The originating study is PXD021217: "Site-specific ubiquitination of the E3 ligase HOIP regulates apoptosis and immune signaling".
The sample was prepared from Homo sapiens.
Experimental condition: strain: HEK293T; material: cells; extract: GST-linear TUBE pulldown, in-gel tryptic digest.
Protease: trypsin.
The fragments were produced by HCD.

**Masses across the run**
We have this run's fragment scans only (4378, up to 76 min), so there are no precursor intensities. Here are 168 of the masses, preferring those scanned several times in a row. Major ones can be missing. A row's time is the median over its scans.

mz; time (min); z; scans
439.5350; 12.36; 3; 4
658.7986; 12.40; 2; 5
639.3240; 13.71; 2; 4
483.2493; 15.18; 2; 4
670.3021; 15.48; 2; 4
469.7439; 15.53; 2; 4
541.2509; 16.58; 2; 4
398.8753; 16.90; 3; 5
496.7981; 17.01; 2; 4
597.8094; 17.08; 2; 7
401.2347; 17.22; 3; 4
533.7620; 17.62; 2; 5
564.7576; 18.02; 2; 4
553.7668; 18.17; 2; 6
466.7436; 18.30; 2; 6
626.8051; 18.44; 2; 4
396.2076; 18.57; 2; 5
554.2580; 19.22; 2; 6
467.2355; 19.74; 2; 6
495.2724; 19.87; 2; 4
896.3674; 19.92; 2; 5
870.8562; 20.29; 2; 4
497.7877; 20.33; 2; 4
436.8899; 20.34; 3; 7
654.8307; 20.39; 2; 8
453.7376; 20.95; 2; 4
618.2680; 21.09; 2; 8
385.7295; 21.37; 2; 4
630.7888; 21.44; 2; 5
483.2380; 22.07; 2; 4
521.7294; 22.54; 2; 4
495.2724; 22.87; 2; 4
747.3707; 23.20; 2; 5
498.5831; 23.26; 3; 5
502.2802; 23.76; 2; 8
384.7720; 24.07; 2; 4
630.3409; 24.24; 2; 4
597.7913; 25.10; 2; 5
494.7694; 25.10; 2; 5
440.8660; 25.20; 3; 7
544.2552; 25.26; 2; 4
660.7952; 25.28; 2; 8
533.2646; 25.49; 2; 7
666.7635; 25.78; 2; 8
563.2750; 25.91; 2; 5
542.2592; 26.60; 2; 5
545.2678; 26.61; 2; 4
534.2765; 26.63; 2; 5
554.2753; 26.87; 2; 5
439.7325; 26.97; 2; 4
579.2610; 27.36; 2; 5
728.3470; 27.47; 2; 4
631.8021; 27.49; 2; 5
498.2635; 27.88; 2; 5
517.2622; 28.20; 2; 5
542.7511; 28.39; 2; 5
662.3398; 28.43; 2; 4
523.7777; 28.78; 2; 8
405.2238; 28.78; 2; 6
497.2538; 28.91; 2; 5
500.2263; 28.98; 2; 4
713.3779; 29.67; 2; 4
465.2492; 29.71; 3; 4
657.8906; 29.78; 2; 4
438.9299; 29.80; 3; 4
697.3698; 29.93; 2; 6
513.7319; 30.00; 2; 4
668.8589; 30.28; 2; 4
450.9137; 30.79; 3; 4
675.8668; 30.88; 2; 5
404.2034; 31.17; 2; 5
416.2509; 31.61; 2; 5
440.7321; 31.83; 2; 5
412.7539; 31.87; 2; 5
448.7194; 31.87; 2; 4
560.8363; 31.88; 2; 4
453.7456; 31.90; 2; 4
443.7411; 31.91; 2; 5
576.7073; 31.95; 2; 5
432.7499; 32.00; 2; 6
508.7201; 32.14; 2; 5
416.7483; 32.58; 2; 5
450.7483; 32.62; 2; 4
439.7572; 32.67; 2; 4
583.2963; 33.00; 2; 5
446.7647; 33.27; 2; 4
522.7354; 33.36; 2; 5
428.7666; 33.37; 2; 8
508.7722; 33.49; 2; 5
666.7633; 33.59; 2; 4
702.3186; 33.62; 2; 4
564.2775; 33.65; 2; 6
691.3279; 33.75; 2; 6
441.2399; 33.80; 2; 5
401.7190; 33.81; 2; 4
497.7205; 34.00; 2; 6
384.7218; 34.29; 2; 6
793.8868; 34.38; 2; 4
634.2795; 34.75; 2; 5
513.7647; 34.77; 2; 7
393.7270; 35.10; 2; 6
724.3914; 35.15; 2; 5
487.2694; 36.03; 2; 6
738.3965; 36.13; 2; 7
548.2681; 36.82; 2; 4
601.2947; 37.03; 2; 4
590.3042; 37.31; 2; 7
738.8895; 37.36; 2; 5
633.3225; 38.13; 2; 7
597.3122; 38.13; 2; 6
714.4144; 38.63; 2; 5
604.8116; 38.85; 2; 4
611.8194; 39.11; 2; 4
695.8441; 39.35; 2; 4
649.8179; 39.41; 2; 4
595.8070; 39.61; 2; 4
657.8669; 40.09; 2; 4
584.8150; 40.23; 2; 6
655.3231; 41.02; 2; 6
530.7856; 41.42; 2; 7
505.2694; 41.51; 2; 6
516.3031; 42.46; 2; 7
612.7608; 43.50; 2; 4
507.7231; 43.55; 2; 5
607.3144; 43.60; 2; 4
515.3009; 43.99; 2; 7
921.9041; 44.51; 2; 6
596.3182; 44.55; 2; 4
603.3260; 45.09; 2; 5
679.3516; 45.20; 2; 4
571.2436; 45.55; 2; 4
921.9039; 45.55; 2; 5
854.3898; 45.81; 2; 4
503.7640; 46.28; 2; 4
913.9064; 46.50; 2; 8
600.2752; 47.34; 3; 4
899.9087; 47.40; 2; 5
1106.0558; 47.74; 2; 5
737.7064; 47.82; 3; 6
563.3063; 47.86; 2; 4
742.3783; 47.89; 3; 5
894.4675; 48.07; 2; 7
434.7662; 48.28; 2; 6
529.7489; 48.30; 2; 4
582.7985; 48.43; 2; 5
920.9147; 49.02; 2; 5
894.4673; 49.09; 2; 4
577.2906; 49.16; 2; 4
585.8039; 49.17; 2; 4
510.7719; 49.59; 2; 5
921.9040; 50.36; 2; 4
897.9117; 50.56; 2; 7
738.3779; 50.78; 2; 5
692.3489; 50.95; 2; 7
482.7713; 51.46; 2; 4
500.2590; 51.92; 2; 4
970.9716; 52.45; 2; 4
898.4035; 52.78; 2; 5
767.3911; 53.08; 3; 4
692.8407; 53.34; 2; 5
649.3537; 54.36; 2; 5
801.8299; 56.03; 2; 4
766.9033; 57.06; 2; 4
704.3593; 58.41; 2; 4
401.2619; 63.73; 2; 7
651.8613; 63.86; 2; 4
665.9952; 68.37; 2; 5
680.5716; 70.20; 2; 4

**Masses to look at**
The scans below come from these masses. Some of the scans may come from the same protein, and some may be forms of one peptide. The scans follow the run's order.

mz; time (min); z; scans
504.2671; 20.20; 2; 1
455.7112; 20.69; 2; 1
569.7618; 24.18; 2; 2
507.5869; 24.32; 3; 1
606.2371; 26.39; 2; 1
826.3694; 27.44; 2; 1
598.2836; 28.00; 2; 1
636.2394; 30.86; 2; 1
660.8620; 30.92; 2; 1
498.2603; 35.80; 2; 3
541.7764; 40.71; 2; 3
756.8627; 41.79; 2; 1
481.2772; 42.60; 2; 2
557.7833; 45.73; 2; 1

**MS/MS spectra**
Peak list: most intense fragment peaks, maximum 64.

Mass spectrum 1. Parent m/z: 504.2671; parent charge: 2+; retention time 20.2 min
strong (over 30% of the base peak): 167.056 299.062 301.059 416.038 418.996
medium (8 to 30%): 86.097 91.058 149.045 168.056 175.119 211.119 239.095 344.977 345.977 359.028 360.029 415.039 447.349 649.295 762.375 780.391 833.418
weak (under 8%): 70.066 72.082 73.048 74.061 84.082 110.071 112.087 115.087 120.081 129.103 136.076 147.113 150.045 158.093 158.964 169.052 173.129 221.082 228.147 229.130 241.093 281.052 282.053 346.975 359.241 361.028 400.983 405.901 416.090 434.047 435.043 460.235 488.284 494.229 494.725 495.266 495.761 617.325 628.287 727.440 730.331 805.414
Top candidate: ARYEEIAR
Probability: 0.99
Protein: Keratin, type II cytoskeletal 78 (KRT78, Q8N1N4) (or a close relative), a common contaminant
Labelled peaks: 86.097 is Imm-L/I, 112.087 is Imm-R-NH3, 136.076 is Imm-Y, 158.093 is y1-NH3, 175.119 is y1, 211.119 is b2-NH3, 228.147 is b2, 229.130 is y2-NH3, 359.241 is y3, 460.235 is y7-NH3²⁺, 488.284 is y4, 495.266 is p-H2O²⁺, 617.325 is y5, 649.295 is b5, 762.375 is b6, 780.391 is y6, 833.418 is b7

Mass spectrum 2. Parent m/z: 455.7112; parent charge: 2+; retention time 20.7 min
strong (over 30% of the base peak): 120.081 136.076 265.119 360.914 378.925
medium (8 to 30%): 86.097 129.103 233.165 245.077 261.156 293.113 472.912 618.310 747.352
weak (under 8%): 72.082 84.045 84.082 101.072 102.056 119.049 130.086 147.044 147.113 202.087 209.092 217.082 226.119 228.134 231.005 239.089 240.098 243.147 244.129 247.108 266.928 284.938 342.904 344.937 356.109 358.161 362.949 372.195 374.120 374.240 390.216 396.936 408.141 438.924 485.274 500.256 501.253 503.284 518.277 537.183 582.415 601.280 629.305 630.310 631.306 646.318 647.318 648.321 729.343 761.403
Top candidate: YEDEINK
Probability: 0.99
Protein: Keratin, type II cytoskeletal 1 (KRT1, P04264) (or a close relative), a common contaminant
Labelled peaks: 84.045 is Imm-E-H2O, 84.082 is Imm-K-NH3, 86.097 is Imm-L/I, 102.056 is Imm-E, 129.103 is y1-H2O, 130.086 is y1-NH3, 136.076 is Imm-Y, 147.113 is y1, 217.082 is int ED-CO, 228.134 is int IN, 243.147 is y2-H2O, 244.129 is y2-NH3, 245.077 is int ED, 261.156 is y2, 265.119 is a2, 293.113 is b2, 356.109 is int EDE-H2O, 358.161 is int DEI, 374.120 is int EDE, 374.240 is y3, 408.141 is b3, 485.274 is y4-H2O, 503.284 is y4, 537.183 is b4, 601.280 is y5-NH3, 618.310 is y5, 729.343 is y6-H2O, 747.352 is y6

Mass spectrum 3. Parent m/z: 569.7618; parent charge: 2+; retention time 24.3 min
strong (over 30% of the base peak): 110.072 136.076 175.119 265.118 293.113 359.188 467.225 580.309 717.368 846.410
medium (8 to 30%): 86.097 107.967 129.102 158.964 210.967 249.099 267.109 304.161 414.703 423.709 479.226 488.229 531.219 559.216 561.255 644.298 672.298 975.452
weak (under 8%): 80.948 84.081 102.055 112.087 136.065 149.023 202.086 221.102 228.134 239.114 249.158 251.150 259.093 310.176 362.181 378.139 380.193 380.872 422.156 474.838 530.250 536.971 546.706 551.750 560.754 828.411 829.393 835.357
Top candidate: YEEHLYER
Probability: 0.99
Protein: Glutathione S-transferase class-mu 26 kDa isozyme (P08515, Schistosoma japonicum)
Labelled peaks: 86.097 is Imm-L/I, 102.055 is Imm-E, 110.072 is Imm-H, 112.087 is Imm-R-NH3, 136.076 is Imm-Y, 175.119 is y1, 239.114 is int EH-CO, 249.099 is int EH-H2O, 251.150 is int HL, 259.093 is int EE, 265.118 is a2, 267.109 is int EH, 293.113 is b2, 304.161 is y2, 359.188 is y5²⁺, 362.181 is int EHL-H2O, 380.193 is int EHL, 414.703 is y6-H2O²⁺, 422.156 is b3, 423.709 is y6²⁺, 467.225 is y3, 479.226 is y7-H2O²⁺, 488.229 is y7²⁺, 531.219 is a4, 559.216 is b4, 560.754 is p-H2O²⁺, 561.255 is p-H2O²⁺ isotope, 580.309 is y4, 672.298 is b5, 717.368 is y5, 835.357 is b6, 846.410 is y6, 975.452 is y7

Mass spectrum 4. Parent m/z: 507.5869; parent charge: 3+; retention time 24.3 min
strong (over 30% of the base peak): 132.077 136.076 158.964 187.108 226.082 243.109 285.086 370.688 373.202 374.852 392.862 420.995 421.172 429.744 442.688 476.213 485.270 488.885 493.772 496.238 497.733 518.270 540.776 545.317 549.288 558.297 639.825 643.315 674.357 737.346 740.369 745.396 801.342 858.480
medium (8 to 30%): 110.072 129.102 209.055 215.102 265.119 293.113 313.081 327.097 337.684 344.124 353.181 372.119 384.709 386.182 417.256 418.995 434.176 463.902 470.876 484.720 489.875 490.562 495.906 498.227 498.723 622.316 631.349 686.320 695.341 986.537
Top candidate: NQYEALVET[+27.9949]NRR
Probability: 0.35
Runners-up: something else - 0.65
Protein: Keratin, type I cuticular Ha3-II (KRT33B, Q14525) (or a close relative), a common contaminant, if the peptide is right
Labelled peaks: 136.076 is Imm-Y, 226.082 is b2-NH3, 243.109 is b2, 421.172 is int QYE, 493.772 is y8²⁺, 549.288 is y9-H2O²⁺, 558.297 is y9²⁺, 639.825 is y10²⁺, 686.320 is y5-NH3, 695.341 is y11-NH3²⁺, 986.537 is y8

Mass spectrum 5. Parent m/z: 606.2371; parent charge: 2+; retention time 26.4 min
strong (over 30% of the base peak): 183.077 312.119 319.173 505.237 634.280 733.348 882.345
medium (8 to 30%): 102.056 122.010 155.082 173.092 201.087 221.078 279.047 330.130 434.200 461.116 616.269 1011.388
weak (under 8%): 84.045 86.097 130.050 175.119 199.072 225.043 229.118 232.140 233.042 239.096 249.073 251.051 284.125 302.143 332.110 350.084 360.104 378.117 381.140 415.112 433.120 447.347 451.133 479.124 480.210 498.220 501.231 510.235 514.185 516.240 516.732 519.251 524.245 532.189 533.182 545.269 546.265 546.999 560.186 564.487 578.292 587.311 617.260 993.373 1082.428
Top candidate: EAEC[+45.9877]VEADSGR
Probability: 0.90
Protein: Keratin, type II cuticular Hb6 (KRT86, O43790) (or a close relative), a common contaminant
Labelled peaks: 84.045 is Imm-E-H2O, 102.056 is a1, 173.092 is a2, 175.119 is y1, 183.077 is b2-H2O, 201.087 is b2, 221.078 is int C[+45.9877]V-CO, 229.118 is int VE, 232.140 is y2, 249.073 is int C[+45.9877]V, 251.051 is int EC[+45.9877]-CO, 279.047 is int EC[+45.9877], 302.143 is y3-NH3, 312.119 is b3-H2O, 319.173 is y3, 330.130 is b3, 350.084 is int AEC[+45.9877], 360.104 is int EC[+45.9877]V-H2O, 378.117 is int EC[+45.9877]V, 434.200 is y4, 451.133 is a4, 461.116 is b4-H2O, 479.124 is b4, 505.237 is y5, 560.186 is b5-H2O, 616.269 is y6-H2O, 634.280 is y6, 733.348 is y7, 882.345 is y8, 993.373 is y9-H2O, 1011.388 is y9, 1082.428 is y10

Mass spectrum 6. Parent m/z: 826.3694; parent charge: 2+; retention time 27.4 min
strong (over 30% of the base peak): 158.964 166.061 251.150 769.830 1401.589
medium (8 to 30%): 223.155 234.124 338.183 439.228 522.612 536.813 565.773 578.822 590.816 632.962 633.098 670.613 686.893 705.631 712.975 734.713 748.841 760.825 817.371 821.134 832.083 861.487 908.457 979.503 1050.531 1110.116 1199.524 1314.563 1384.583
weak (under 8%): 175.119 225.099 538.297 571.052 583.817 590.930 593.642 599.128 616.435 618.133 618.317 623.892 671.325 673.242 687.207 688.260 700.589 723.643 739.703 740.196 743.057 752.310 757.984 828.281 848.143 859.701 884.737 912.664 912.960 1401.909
Top candidate: IHSDC[+45.9877]AANQQVTYR
Probability: 0.90
Protein: Desmoglein-1 (DSG1, Q02413), a common contaminant
Labelled peaks: 175.119 is y1, 223.155 is a2, 225.099 is int HS, 251.150 is b2, 338.183 is b3, 439.228 is y3, 538.297 is y4, 673.242 is b6, 760.825 is y13-H2O²⁺, 769.830 is y13²⁺, 817.371 is p-H2O²⁺, 908.457 is y7, 979.503 is y8, 1050.531 is y9, 1199.524 is y10, 1314.563 is b12, 1401.589 is y12

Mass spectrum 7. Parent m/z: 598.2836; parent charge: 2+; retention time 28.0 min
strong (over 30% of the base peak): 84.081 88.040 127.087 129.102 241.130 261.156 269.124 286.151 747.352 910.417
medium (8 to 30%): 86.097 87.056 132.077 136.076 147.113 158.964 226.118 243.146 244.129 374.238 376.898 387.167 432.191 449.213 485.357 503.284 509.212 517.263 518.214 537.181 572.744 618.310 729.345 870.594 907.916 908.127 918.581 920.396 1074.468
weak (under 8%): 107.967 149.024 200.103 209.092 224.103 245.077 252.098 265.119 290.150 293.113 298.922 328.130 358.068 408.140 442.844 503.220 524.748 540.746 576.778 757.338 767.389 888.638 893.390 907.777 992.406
Compared with scan 2, the neutral mass is about 285.14 Da heavier. Recurring here: scan 2's y1, y2, y3, y4, y5 and y6.
Top candidate: NK[+43.0058]YEDEINK
Probability: 0.90
Protein: Keratin, type II cytoskeletal 1 (KRT1, P04264) (or a close relative), a common contaminant
Labelled peaks: 84.081 is Imm-K-NH3, 86.097 is Imm-L/I, 87.056 is a1, 88.040 is Imm-D, 129.102 is y1-H2O, 136.076 is Imm-Y, 147.113 is y1, 243.146 is y2-H2O, 244.129 is y2-NH3, 245.077 is int ED, 261.156 is y2, 265.119 is int YE-CO, 269.124 is b2-NH3, 286.151 is b2, 293.113 is int YE, 374.238 is y3, 408.140 is int YED, 432.191 is b3-NH3, 449.213 is b3, 503.284 is y4, 537.181 is int YEDE, 618.310 is y5, 729.345 is y6-H2O, 747.352 is y6, 893.390 is y7-NH3, 910.417 is y7

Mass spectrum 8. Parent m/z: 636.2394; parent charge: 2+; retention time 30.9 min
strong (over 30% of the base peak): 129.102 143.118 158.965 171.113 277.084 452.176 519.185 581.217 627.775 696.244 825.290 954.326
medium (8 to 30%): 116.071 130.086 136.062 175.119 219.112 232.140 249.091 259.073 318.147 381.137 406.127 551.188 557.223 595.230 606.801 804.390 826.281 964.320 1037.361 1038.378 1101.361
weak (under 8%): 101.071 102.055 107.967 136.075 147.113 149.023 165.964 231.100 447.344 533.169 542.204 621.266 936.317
Top candidate: GIM[+15.9949]EEDEAC[+45.9877]GR
Probability: 0.90
Protein: Junction plakoglobin (JUP, P14923)
Labelled peaks: 102.055 is Imm-E, 143.118 is a2, 171.113 is b2, 175.119 is y1, 232.140 is y2, 249.091 is int M[+15.9949]E-CO, 259.073 is int M[+15.9949]E-H2O, 277.084 is int M[+15.9949]E, 318.147 is b3, 381.137 is y3, 406.127 is int M[+15.9949]EE, 452.176 is y4, 519.185 is y9-CH4SO²⁺, 551.188 is y9²⁺, 581.217 is y5, 696.244 is y6, 825.290 is y7, 936.317 is y8-H2O, 954.326 is y8, 1037.361 is y9-CH4SO, 1101.361 is y9

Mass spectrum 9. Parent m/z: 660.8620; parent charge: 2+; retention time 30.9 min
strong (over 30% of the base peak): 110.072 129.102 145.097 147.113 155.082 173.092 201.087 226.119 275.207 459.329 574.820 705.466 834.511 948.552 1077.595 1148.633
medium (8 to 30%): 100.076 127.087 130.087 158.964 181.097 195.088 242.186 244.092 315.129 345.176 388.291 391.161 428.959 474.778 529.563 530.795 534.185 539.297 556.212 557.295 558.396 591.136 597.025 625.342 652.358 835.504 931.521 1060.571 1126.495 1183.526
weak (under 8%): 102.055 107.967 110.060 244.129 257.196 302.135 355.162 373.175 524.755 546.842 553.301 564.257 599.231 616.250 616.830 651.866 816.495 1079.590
Top candidate: ATAENEFVALKK
Probability: 0.90
Protein: Keratin, type II cuticular Hb6 (KRT86, O43790) (or a close relative), a common contaminant
Labelled peaks: 102.055 is Imm-E, 129.102 is y1-H2O, 130.087 is y1-NH3, 145.097 is a2, 147.113 is y1, 155.082 is b2-H2O, 173.092 is b2, 201.087 is int AE, 226.119 is b3-H2O, 242.186 is int LK, 244.092 is int EN, 244.129 is b3, 257.196 is y2-H2O, 275.207 is y2, 302.135 is int TAE, 315.129 is int AEN, 345.176 is a4, 355.162 is b4-H2O, 373.175 is b4, 388.291 is y3, 391.161 is int NEF, 459.329 is y4, 474.778 is y8²⁺, 539.297 is y9²⁺, 558.396 is y5, 574.820 is y10²⁺, 599.231 is b6-NH3, 616.250 is b6, 616.830 is y11-NH3²⁺, 625.342 is y11²⁺, 705.466 is y6, 816.495 is y7-H2O, 834.511 is y7, 931.521 is y8-NH3, 948.552 is y8, 1060.571 is y9-NH3, 1077.595 is y9, 1148.633 is y10

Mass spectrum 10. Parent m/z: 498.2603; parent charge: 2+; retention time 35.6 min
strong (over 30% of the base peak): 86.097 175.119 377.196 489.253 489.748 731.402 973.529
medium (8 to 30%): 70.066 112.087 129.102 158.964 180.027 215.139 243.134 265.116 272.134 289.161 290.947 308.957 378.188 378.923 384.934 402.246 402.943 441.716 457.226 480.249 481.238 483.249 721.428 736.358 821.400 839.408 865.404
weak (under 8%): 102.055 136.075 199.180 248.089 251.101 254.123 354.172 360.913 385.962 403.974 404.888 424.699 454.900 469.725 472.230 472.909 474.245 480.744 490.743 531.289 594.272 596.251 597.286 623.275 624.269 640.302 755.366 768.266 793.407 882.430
Top candidate: IEISELNR with a sodium ion in place of a proton (+21.982 Da); the site is not settled
Probability: 0.90
Protein: Keratin, type II cytoskeletal 1 (KRT1, P04264) (or a close relative), a common contaminant
Labelled peaks: 86.097 is Imm-L/I, 102.055 is Imm-E, 112.087 is Imm-R-NH3, 175.119 is y1, 215.139 is a2, 243.134 is b2, 265.116 is int E[+21.9819]L, 272.134 is y2-NH3, 289.161 is y2, 377.196 is y6²⁺, 402.246 is y3, 441.716 is y7²⁺, 489.253 is p-H2O²⁺, 489.748 is p-NH3²⁺, 594.272 is b5, 623.275 is y5-NH3, 640.302 is y5, 736.358 is y6-NH3, 793.407 is a7, 821.400 is b7, 865.404 is y7-NH3, 882.430 is y7

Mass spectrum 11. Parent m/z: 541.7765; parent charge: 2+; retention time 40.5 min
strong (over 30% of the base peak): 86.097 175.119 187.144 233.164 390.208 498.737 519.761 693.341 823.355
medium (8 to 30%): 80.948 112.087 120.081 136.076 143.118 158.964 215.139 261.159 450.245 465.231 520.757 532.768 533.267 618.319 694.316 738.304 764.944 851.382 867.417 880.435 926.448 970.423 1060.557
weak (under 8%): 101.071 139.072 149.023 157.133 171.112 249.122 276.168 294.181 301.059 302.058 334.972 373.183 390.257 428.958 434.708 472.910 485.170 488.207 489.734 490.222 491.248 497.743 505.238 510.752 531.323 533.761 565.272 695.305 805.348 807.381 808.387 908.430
Top candidate: TLLDIDNTR with a sodium ion in place of a proton (+21.982 Da) (unlocalised)
Probability: 0.90
Protein: Keratin, type I cytoskeletal 9 (KRT9, P35527) (or a close relative), a common contaminant
Labelled peaks: 86.097 is Imm-L/I, 112.087 is Imm-R-NH3, 175.119 is y1, 187.144 is a2, 215.139 is b2, 276.168 is y2, 373.183 is y3-NH3, 390.208 is y3, 434.708 is y7²⁺, 465.231 is b4, 488.207 is y4-NH3, 491.248 is y8²⁺, 505.238 is y4, 532.768 is p-H2O²⁺, 533.267 is p-NH3²⁺, 618.319 is y5, 693.341 is b6, 738.304 is y6-NH3, 807.381 is b7, 851.382 is y7-NH3, 880.435 is a8, 908.430 is b8

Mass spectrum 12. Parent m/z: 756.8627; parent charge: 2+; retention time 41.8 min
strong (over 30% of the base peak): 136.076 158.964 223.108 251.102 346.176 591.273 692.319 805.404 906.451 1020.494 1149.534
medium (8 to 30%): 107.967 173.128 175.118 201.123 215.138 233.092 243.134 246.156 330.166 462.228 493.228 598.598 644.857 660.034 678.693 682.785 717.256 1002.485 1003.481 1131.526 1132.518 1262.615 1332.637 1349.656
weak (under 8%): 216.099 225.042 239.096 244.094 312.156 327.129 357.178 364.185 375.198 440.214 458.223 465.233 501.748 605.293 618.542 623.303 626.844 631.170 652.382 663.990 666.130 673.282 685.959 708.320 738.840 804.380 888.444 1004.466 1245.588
Top candidate: YSLENTLTESEAR
Probability: 0.99
Protein: Keratin, type I cuticular Ha3-II (KRT33B, Q14525) (or a close relative), a common contaminant
Labelled peaks: 136.076 is Imm-Y, 173.128 is int SL-CO, 175.118 is y1, 201.123 is int SL, 215.138 is int TL, 216.099 is int NT, 223.108 is a2, 233.092 is b2-H2O, 243.134 is int LE, 244.094 is int EN, 246.156 is y2, 251.102 is b2, 312.156 is int SLE-H2O, 330.166 is int SLE, 346.176 is b3-H2O, 357.178 is int LEN, 364.185 is b3, 375.198 is y3, 458.223 is int LENT, 462.228 is y4, 465.233 is a4, 493.228 is b4, 501.748 is y9-H2O²⁺, 591.273 is y5, 623.303 is y11-NH3²⁺, 692.319 is y6, 708.320 is b6, 804.380 is b7-NH3, 805.404 is y7, 888.444 is y8-H2O, 906.451 is y8, 1002.485 is y9-H2O, 1020.494 is y9, 1131.526 is y10-H2O, 1132.518 is y10-NH3, 1149.534 is y10, 1245.588 is y11-NH3, 1262.615 is y11, 1349.656 is y12

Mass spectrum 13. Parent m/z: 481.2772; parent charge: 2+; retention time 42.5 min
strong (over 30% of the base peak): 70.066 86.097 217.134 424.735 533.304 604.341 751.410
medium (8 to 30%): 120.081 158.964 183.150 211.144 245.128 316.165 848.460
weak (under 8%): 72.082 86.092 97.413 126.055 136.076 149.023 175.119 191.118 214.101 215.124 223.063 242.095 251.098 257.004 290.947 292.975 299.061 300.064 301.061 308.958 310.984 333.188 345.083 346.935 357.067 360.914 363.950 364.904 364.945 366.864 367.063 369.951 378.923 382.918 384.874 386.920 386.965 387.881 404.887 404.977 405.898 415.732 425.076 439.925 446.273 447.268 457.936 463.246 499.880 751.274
Top candidate: IPFASLASR
Probability: 0.99
Protein: Glycogen debranching enzyme (AGL, P35573)
Labelled peaks: 70.066 is Imm-P, 86.097 is Imm-L/I, 120.081 is Imm-F, 175.119 is y1, 183.150 is a2, 211.144 is b2, 215.124 is y4-NH3²⁺, 217.134 is int PF-CO, 245.128 is int PF, 316.165 is y3-NH3, 333.188 is y3, 415.732 is y8-H2O²⁺, 424.735 is y8²⁺, 446.273 is y4, 533.304 is y5, 604.341 is y6, 751.410 is y7, 848.460 is y8

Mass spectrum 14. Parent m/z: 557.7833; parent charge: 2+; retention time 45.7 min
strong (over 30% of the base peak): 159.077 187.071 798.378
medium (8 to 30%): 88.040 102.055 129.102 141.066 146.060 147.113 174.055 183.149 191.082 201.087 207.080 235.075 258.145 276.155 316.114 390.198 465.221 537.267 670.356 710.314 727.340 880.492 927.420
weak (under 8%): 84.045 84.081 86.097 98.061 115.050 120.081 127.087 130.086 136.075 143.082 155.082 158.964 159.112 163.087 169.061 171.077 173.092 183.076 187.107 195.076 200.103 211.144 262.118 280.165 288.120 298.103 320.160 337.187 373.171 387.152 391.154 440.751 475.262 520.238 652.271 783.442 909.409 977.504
Top candidate: M[+15.9949]SPILGYW[+3.9949]K
Probability: 0.90
Protein: Glutathione S-transferase class-mu 26 kDa isozyme (P08515, Schistosoma japonicum)
Labelled peaks: 84.081 is Imm-K-NH3, 86.097 is Imm-L/I, 129.102 is y1-H2O, 130.086 is y1-NH3, 136.075 is Imm-Y, 147.113 is y1, 171.077 is b2-CH4SO, 207.080 is a2, 235.075 is b2, 320.160 is y2-NH3, 337.187 is y2, 440.751 is y7²⁺, 475.262 is y8-H2O²⁺, 670.356 is y5, 783.442 is y6, 880.492 is y7

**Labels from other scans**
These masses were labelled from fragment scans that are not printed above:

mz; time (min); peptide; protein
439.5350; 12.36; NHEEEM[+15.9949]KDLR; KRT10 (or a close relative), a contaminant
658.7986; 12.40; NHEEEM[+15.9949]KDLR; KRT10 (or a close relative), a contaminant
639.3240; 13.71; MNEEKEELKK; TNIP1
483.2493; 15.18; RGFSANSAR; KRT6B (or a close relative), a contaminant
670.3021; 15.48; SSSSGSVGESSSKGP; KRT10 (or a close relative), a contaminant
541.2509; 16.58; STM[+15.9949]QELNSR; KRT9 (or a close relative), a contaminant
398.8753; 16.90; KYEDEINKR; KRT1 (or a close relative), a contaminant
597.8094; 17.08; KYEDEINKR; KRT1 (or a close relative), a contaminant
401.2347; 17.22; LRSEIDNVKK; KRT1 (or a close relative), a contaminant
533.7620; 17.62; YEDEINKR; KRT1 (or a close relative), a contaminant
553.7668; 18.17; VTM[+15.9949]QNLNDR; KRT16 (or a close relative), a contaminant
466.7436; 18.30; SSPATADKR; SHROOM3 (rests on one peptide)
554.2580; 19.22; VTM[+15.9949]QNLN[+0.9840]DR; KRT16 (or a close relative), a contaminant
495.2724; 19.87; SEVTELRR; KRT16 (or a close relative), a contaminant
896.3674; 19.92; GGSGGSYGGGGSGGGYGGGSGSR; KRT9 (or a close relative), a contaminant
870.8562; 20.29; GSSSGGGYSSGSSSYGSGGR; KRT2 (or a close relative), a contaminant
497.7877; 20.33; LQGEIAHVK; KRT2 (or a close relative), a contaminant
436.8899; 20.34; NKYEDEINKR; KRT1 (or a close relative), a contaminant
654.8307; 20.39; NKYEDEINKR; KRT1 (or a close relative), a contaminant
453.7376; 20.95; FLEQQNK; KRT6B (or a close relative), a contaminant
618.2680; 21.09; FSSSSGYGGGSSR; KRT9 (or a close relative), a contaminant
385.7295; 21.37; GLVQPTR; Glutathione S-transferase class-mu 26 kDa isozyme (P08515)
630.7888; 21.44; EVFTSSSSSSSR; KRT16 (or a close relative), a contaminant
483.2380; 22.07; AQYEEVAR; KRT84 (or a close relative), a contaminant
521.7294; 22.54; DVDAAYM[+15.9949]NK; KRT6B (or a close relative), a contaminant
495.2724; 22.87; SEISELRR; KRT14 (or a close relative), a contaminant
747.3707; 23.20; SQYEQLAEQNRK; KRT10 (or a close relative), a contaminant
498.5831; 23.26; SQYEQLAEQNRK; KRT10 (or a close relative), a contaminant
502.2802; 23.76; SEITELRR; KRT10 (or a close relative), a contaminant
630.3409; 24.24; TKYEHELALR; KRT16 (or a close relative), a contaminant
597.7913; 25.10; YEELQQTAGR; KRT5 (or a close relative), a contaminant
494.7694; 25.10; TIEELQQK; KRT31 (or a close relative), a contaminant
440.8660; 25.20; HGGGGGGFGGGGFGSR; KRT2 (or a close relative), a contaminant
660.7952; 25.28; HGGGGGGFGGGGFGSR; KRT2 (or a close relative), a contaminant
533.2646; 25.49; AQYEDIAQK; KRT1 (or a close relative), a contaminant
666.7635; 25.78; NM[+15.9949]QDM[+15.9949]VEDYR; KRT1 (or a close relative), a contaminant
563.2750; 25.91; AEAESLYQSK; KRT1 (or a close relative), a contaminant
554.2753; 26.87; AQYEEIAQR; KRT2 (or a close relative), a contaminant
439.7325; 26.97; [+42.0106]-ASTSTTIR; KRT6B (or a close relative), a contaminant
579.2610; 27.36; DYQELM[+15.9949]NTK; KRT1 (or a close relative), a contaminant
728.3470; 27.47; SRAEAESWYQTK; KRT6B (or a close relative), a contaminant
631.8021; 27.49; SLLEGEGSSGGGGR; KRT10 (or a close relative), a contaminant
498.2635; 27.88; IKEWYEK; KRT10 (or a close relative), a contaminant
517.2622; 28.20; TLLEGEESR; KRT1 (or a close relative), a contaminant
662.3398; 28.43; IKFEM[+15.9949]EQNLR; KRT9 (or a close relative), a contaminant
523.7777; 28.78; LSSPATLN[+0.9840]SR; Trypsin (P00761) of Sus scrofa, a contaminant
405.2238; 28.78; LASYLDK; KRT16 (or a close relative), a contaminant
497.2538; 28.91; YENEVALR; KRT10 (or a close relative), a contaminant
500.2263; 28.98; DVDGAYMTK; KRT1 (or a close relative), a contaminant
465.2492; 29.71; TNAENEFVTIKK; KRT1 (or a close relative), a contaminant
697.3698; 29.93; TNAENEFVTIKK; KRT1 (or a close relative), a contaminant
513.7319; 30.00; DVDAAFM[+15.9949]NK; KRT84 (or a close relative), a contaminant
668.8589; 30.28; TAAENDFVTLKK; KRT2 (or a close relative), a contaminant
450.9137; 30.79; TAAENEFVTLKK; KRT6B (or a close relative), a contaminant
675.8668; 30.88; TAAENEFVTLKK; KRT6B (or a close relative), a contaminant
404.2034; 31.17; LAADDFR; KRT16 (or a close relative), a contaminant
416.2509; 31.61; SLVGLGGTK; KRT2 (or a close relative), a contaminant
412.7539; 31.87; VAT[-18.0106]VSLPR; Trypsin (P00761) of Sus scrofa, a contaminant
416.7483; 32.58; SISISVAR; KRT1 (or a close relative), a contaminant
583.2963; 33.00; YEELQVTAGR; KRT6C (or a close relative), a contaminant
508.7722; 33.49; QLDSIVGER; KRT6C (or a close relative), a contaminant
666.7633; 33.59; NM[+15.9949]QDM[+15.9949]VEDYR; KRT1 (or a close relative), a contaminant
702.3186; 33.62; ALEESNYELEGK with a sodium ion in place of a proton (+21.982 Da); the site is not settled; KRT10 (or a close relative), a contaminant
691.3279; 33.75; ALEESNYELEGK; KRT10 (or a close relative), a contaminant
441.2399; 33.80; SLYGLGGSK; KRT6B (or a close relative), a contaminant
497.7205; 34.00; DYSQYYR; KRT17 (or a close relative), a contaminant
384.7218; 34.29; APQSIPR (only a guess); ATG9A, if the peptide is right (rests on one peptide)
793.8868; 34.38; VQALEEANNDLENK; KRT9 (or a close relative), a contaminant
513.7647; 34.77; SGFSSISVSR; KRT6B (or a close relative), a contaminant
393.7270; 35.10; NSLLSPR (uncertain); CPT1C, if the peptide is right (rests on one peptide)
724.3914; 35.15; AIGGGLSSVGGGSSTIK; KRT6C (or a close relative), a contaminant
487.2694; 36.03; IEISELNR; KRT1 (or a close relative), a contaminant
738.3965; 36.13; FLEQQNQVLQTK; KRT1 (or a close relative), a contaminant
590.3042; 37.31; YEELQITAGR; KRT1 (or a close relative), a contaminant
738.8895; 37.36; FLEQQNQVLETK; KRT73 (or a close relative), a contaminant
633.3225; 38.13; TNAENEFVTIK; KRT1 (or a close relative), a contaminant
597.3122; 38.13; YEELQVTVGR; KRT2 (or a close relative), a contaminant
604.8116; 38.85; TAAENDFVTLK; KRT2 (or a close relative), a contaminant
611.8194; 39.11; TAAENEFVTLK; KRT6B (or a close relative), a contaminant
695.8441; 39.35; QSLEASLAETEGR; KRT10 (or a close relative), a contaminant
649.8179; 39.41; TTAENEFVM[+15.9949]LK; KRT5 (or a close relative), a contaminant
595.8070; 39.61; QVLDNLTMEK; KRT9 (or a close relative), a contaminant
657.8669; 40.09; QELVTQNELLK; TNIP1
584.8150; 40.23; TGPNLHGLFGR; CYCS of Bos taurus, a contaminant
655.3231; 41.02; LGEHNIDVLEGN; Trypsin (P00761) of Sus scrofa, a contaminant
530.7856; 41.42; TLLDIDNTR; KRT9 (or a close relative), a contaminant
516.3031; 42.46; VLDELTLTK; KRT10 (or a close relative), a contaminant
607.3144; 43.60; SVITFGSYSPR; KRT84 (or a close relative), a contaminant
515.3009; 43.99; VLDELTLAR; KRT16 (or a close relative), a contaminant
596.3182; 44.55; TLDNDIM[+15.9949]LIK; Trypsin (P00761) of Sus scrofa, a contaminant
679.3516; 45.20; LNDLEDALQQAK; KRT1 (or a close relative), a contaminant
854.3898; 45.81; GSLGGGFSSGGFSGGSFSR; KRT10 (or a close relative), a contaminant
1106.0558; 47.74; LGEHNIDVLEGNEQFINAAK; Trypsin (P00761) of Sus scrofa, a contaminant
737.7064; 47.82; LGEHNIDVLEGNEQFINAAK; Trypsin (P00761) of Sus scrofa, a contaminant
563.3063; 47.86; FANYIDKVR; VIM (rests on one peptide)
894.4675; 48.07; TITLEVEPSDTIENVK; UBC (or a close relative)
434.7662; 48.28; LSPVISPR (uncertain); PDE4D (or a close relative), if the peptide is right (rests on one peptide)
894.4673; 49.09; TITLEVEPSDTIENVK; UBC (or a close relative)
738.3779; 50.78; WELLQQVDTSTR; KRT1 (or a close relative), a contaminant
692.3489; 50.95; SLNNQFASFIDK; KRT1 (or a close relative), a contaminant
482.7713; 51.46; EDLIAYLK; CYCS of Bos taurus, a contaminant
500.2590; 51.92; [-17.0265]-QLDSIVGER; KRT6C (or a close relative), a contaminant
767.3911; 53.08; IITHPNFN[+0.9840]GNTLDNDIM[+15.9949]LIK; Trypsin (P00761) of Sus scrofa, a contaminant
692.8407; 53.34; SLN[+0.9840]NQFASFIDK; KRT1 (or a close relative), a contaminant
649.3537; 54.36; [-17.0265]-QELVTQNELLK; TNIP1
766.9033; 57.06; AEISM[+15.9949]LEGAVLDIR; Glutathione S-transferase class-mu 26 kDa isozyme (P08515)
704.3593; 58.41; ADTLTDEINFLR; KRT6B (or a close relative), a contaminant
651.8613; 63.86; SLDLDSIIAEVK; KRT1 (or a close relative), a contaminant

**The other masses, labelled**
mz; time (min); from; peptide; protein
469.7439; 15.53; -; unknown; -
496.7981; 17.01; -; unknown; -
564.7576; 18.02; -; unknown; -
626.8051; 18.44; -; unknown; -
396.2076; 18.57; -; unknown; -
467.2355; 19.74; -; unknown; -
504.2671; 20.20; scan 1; ARYEEIAR; KRT78 (or a close relative), a contaminant
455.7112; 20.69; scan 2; YEDEINK; KRT1 (or a close relative), a contaminant
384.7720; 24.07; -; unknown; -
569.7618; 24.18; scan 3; YEEHLYER; Glutathione S-transferase class-mu 26 kDa isozyme (P08515)
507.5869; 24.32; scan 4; NQYEALVET[+27.9949]NRR (only a guess); KRT33B (or a close relative), a contaminant, if the peptide is right
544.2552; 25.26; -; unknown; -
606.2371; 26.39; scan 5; EAEC[+45.9877]VEADSGR; KRT86 (or a close relative), a contaminant
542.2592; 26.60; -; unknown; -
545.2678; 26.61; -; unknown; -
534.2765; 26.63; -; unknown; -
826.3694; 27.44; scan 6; IHSDC[+45.9877]AANQQVTYR; DSG1, a contaminant
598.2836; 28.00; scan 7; NK[+43.0058]YEDEINK; KRT1 (or a close relative), a contaminant
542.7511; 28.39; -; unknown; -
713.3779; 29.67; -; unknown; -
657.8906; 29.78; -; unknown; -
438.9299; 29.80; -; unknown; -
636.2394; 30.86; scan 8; GIM[+15.9949]EEDEAC[+45.9877]GR; JUP
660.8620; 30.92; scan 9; ATAENEFVALKK; KRT86 (or a close relative), a contaminant
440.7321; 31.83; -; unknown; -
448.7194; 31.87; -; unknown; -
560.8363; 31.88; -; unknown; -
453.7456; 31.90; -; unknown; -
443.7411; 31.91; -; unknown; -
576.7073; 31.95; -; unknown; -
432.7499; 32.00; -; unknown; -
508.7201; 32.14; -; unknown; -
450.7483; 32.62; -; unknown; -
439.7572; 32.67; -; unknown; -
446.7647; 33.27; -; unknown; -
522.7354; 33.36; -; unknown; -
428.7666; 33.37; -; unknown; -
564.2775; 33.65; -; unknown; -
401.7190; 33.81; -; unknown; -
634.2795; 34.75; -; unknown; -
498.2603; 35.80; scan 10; IEISELNR plus a sodium ion in place of a proton (+21.982 Da), site not determined; KRT1 (or a close relative), a contaminant
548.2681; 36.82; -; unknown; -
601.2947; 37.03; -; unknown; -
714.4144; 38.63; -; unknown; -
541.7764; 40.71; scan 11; TLLDIDNTR, carrying a sodium ion in place of a proton (+21.982 Da) at an undetermined site; KRT9 (or a close relative), a contaminant
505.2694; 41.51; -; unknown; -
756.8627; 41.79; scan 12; YSLENTLTESEAR; KRT33B (or a close relative), a contaminant
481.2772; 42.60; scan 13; IPFASLASR; AGL
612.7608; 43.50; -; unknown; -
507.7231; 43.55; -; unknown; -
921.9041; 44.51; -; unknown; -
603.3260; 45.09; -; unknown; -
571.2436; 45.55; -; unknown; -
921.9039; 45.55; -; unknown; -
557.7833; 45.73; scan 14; M[+15.9949]SPILGYW[+3.9949]K; Glutathione S-transferase class-mu 26 kDa isozyme (P08515)
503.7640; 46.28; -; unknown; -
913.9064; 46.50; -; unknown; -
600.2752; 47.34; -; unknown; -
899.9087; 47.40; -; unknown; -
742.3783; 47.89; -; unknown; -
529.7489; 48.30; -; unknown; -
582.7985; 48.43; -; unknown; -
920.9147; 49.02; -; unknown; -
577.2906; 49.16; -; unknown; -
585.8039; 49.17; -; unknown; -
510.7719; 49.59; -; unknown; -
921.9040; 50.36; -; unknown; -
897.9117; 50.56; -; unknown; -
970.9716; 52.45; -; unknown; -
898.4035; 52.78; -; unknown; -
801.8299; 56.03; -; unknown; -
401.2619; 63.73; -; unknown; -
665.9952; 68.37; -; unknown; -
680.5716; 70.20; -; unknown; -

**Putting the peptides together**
- Scans 2, 7 and 10: 3 peptides of Keratin, type II cytoskeletal 1 (KRT1, P04264), a common contaminant. These scans cover residues 268-276 and 396-403 of its 644 residues. Each could also come from a close relative.
- Scans 3 and 14: 2 peptides of Glutathione S-transferase class-mu 26 kDa isozyme (P08515, Schistosoma japonicum). These scans cover residues 1-9 and 28-35 of its 218 residues.
- Scans 5 and 9: 2 peptides of Keratin, type II cuticular Hb6 (KRT86, O43790), a common contaminant. These scans cover residues 165-175 and 202-213 of its 486 residues. Each could also come from a close relative.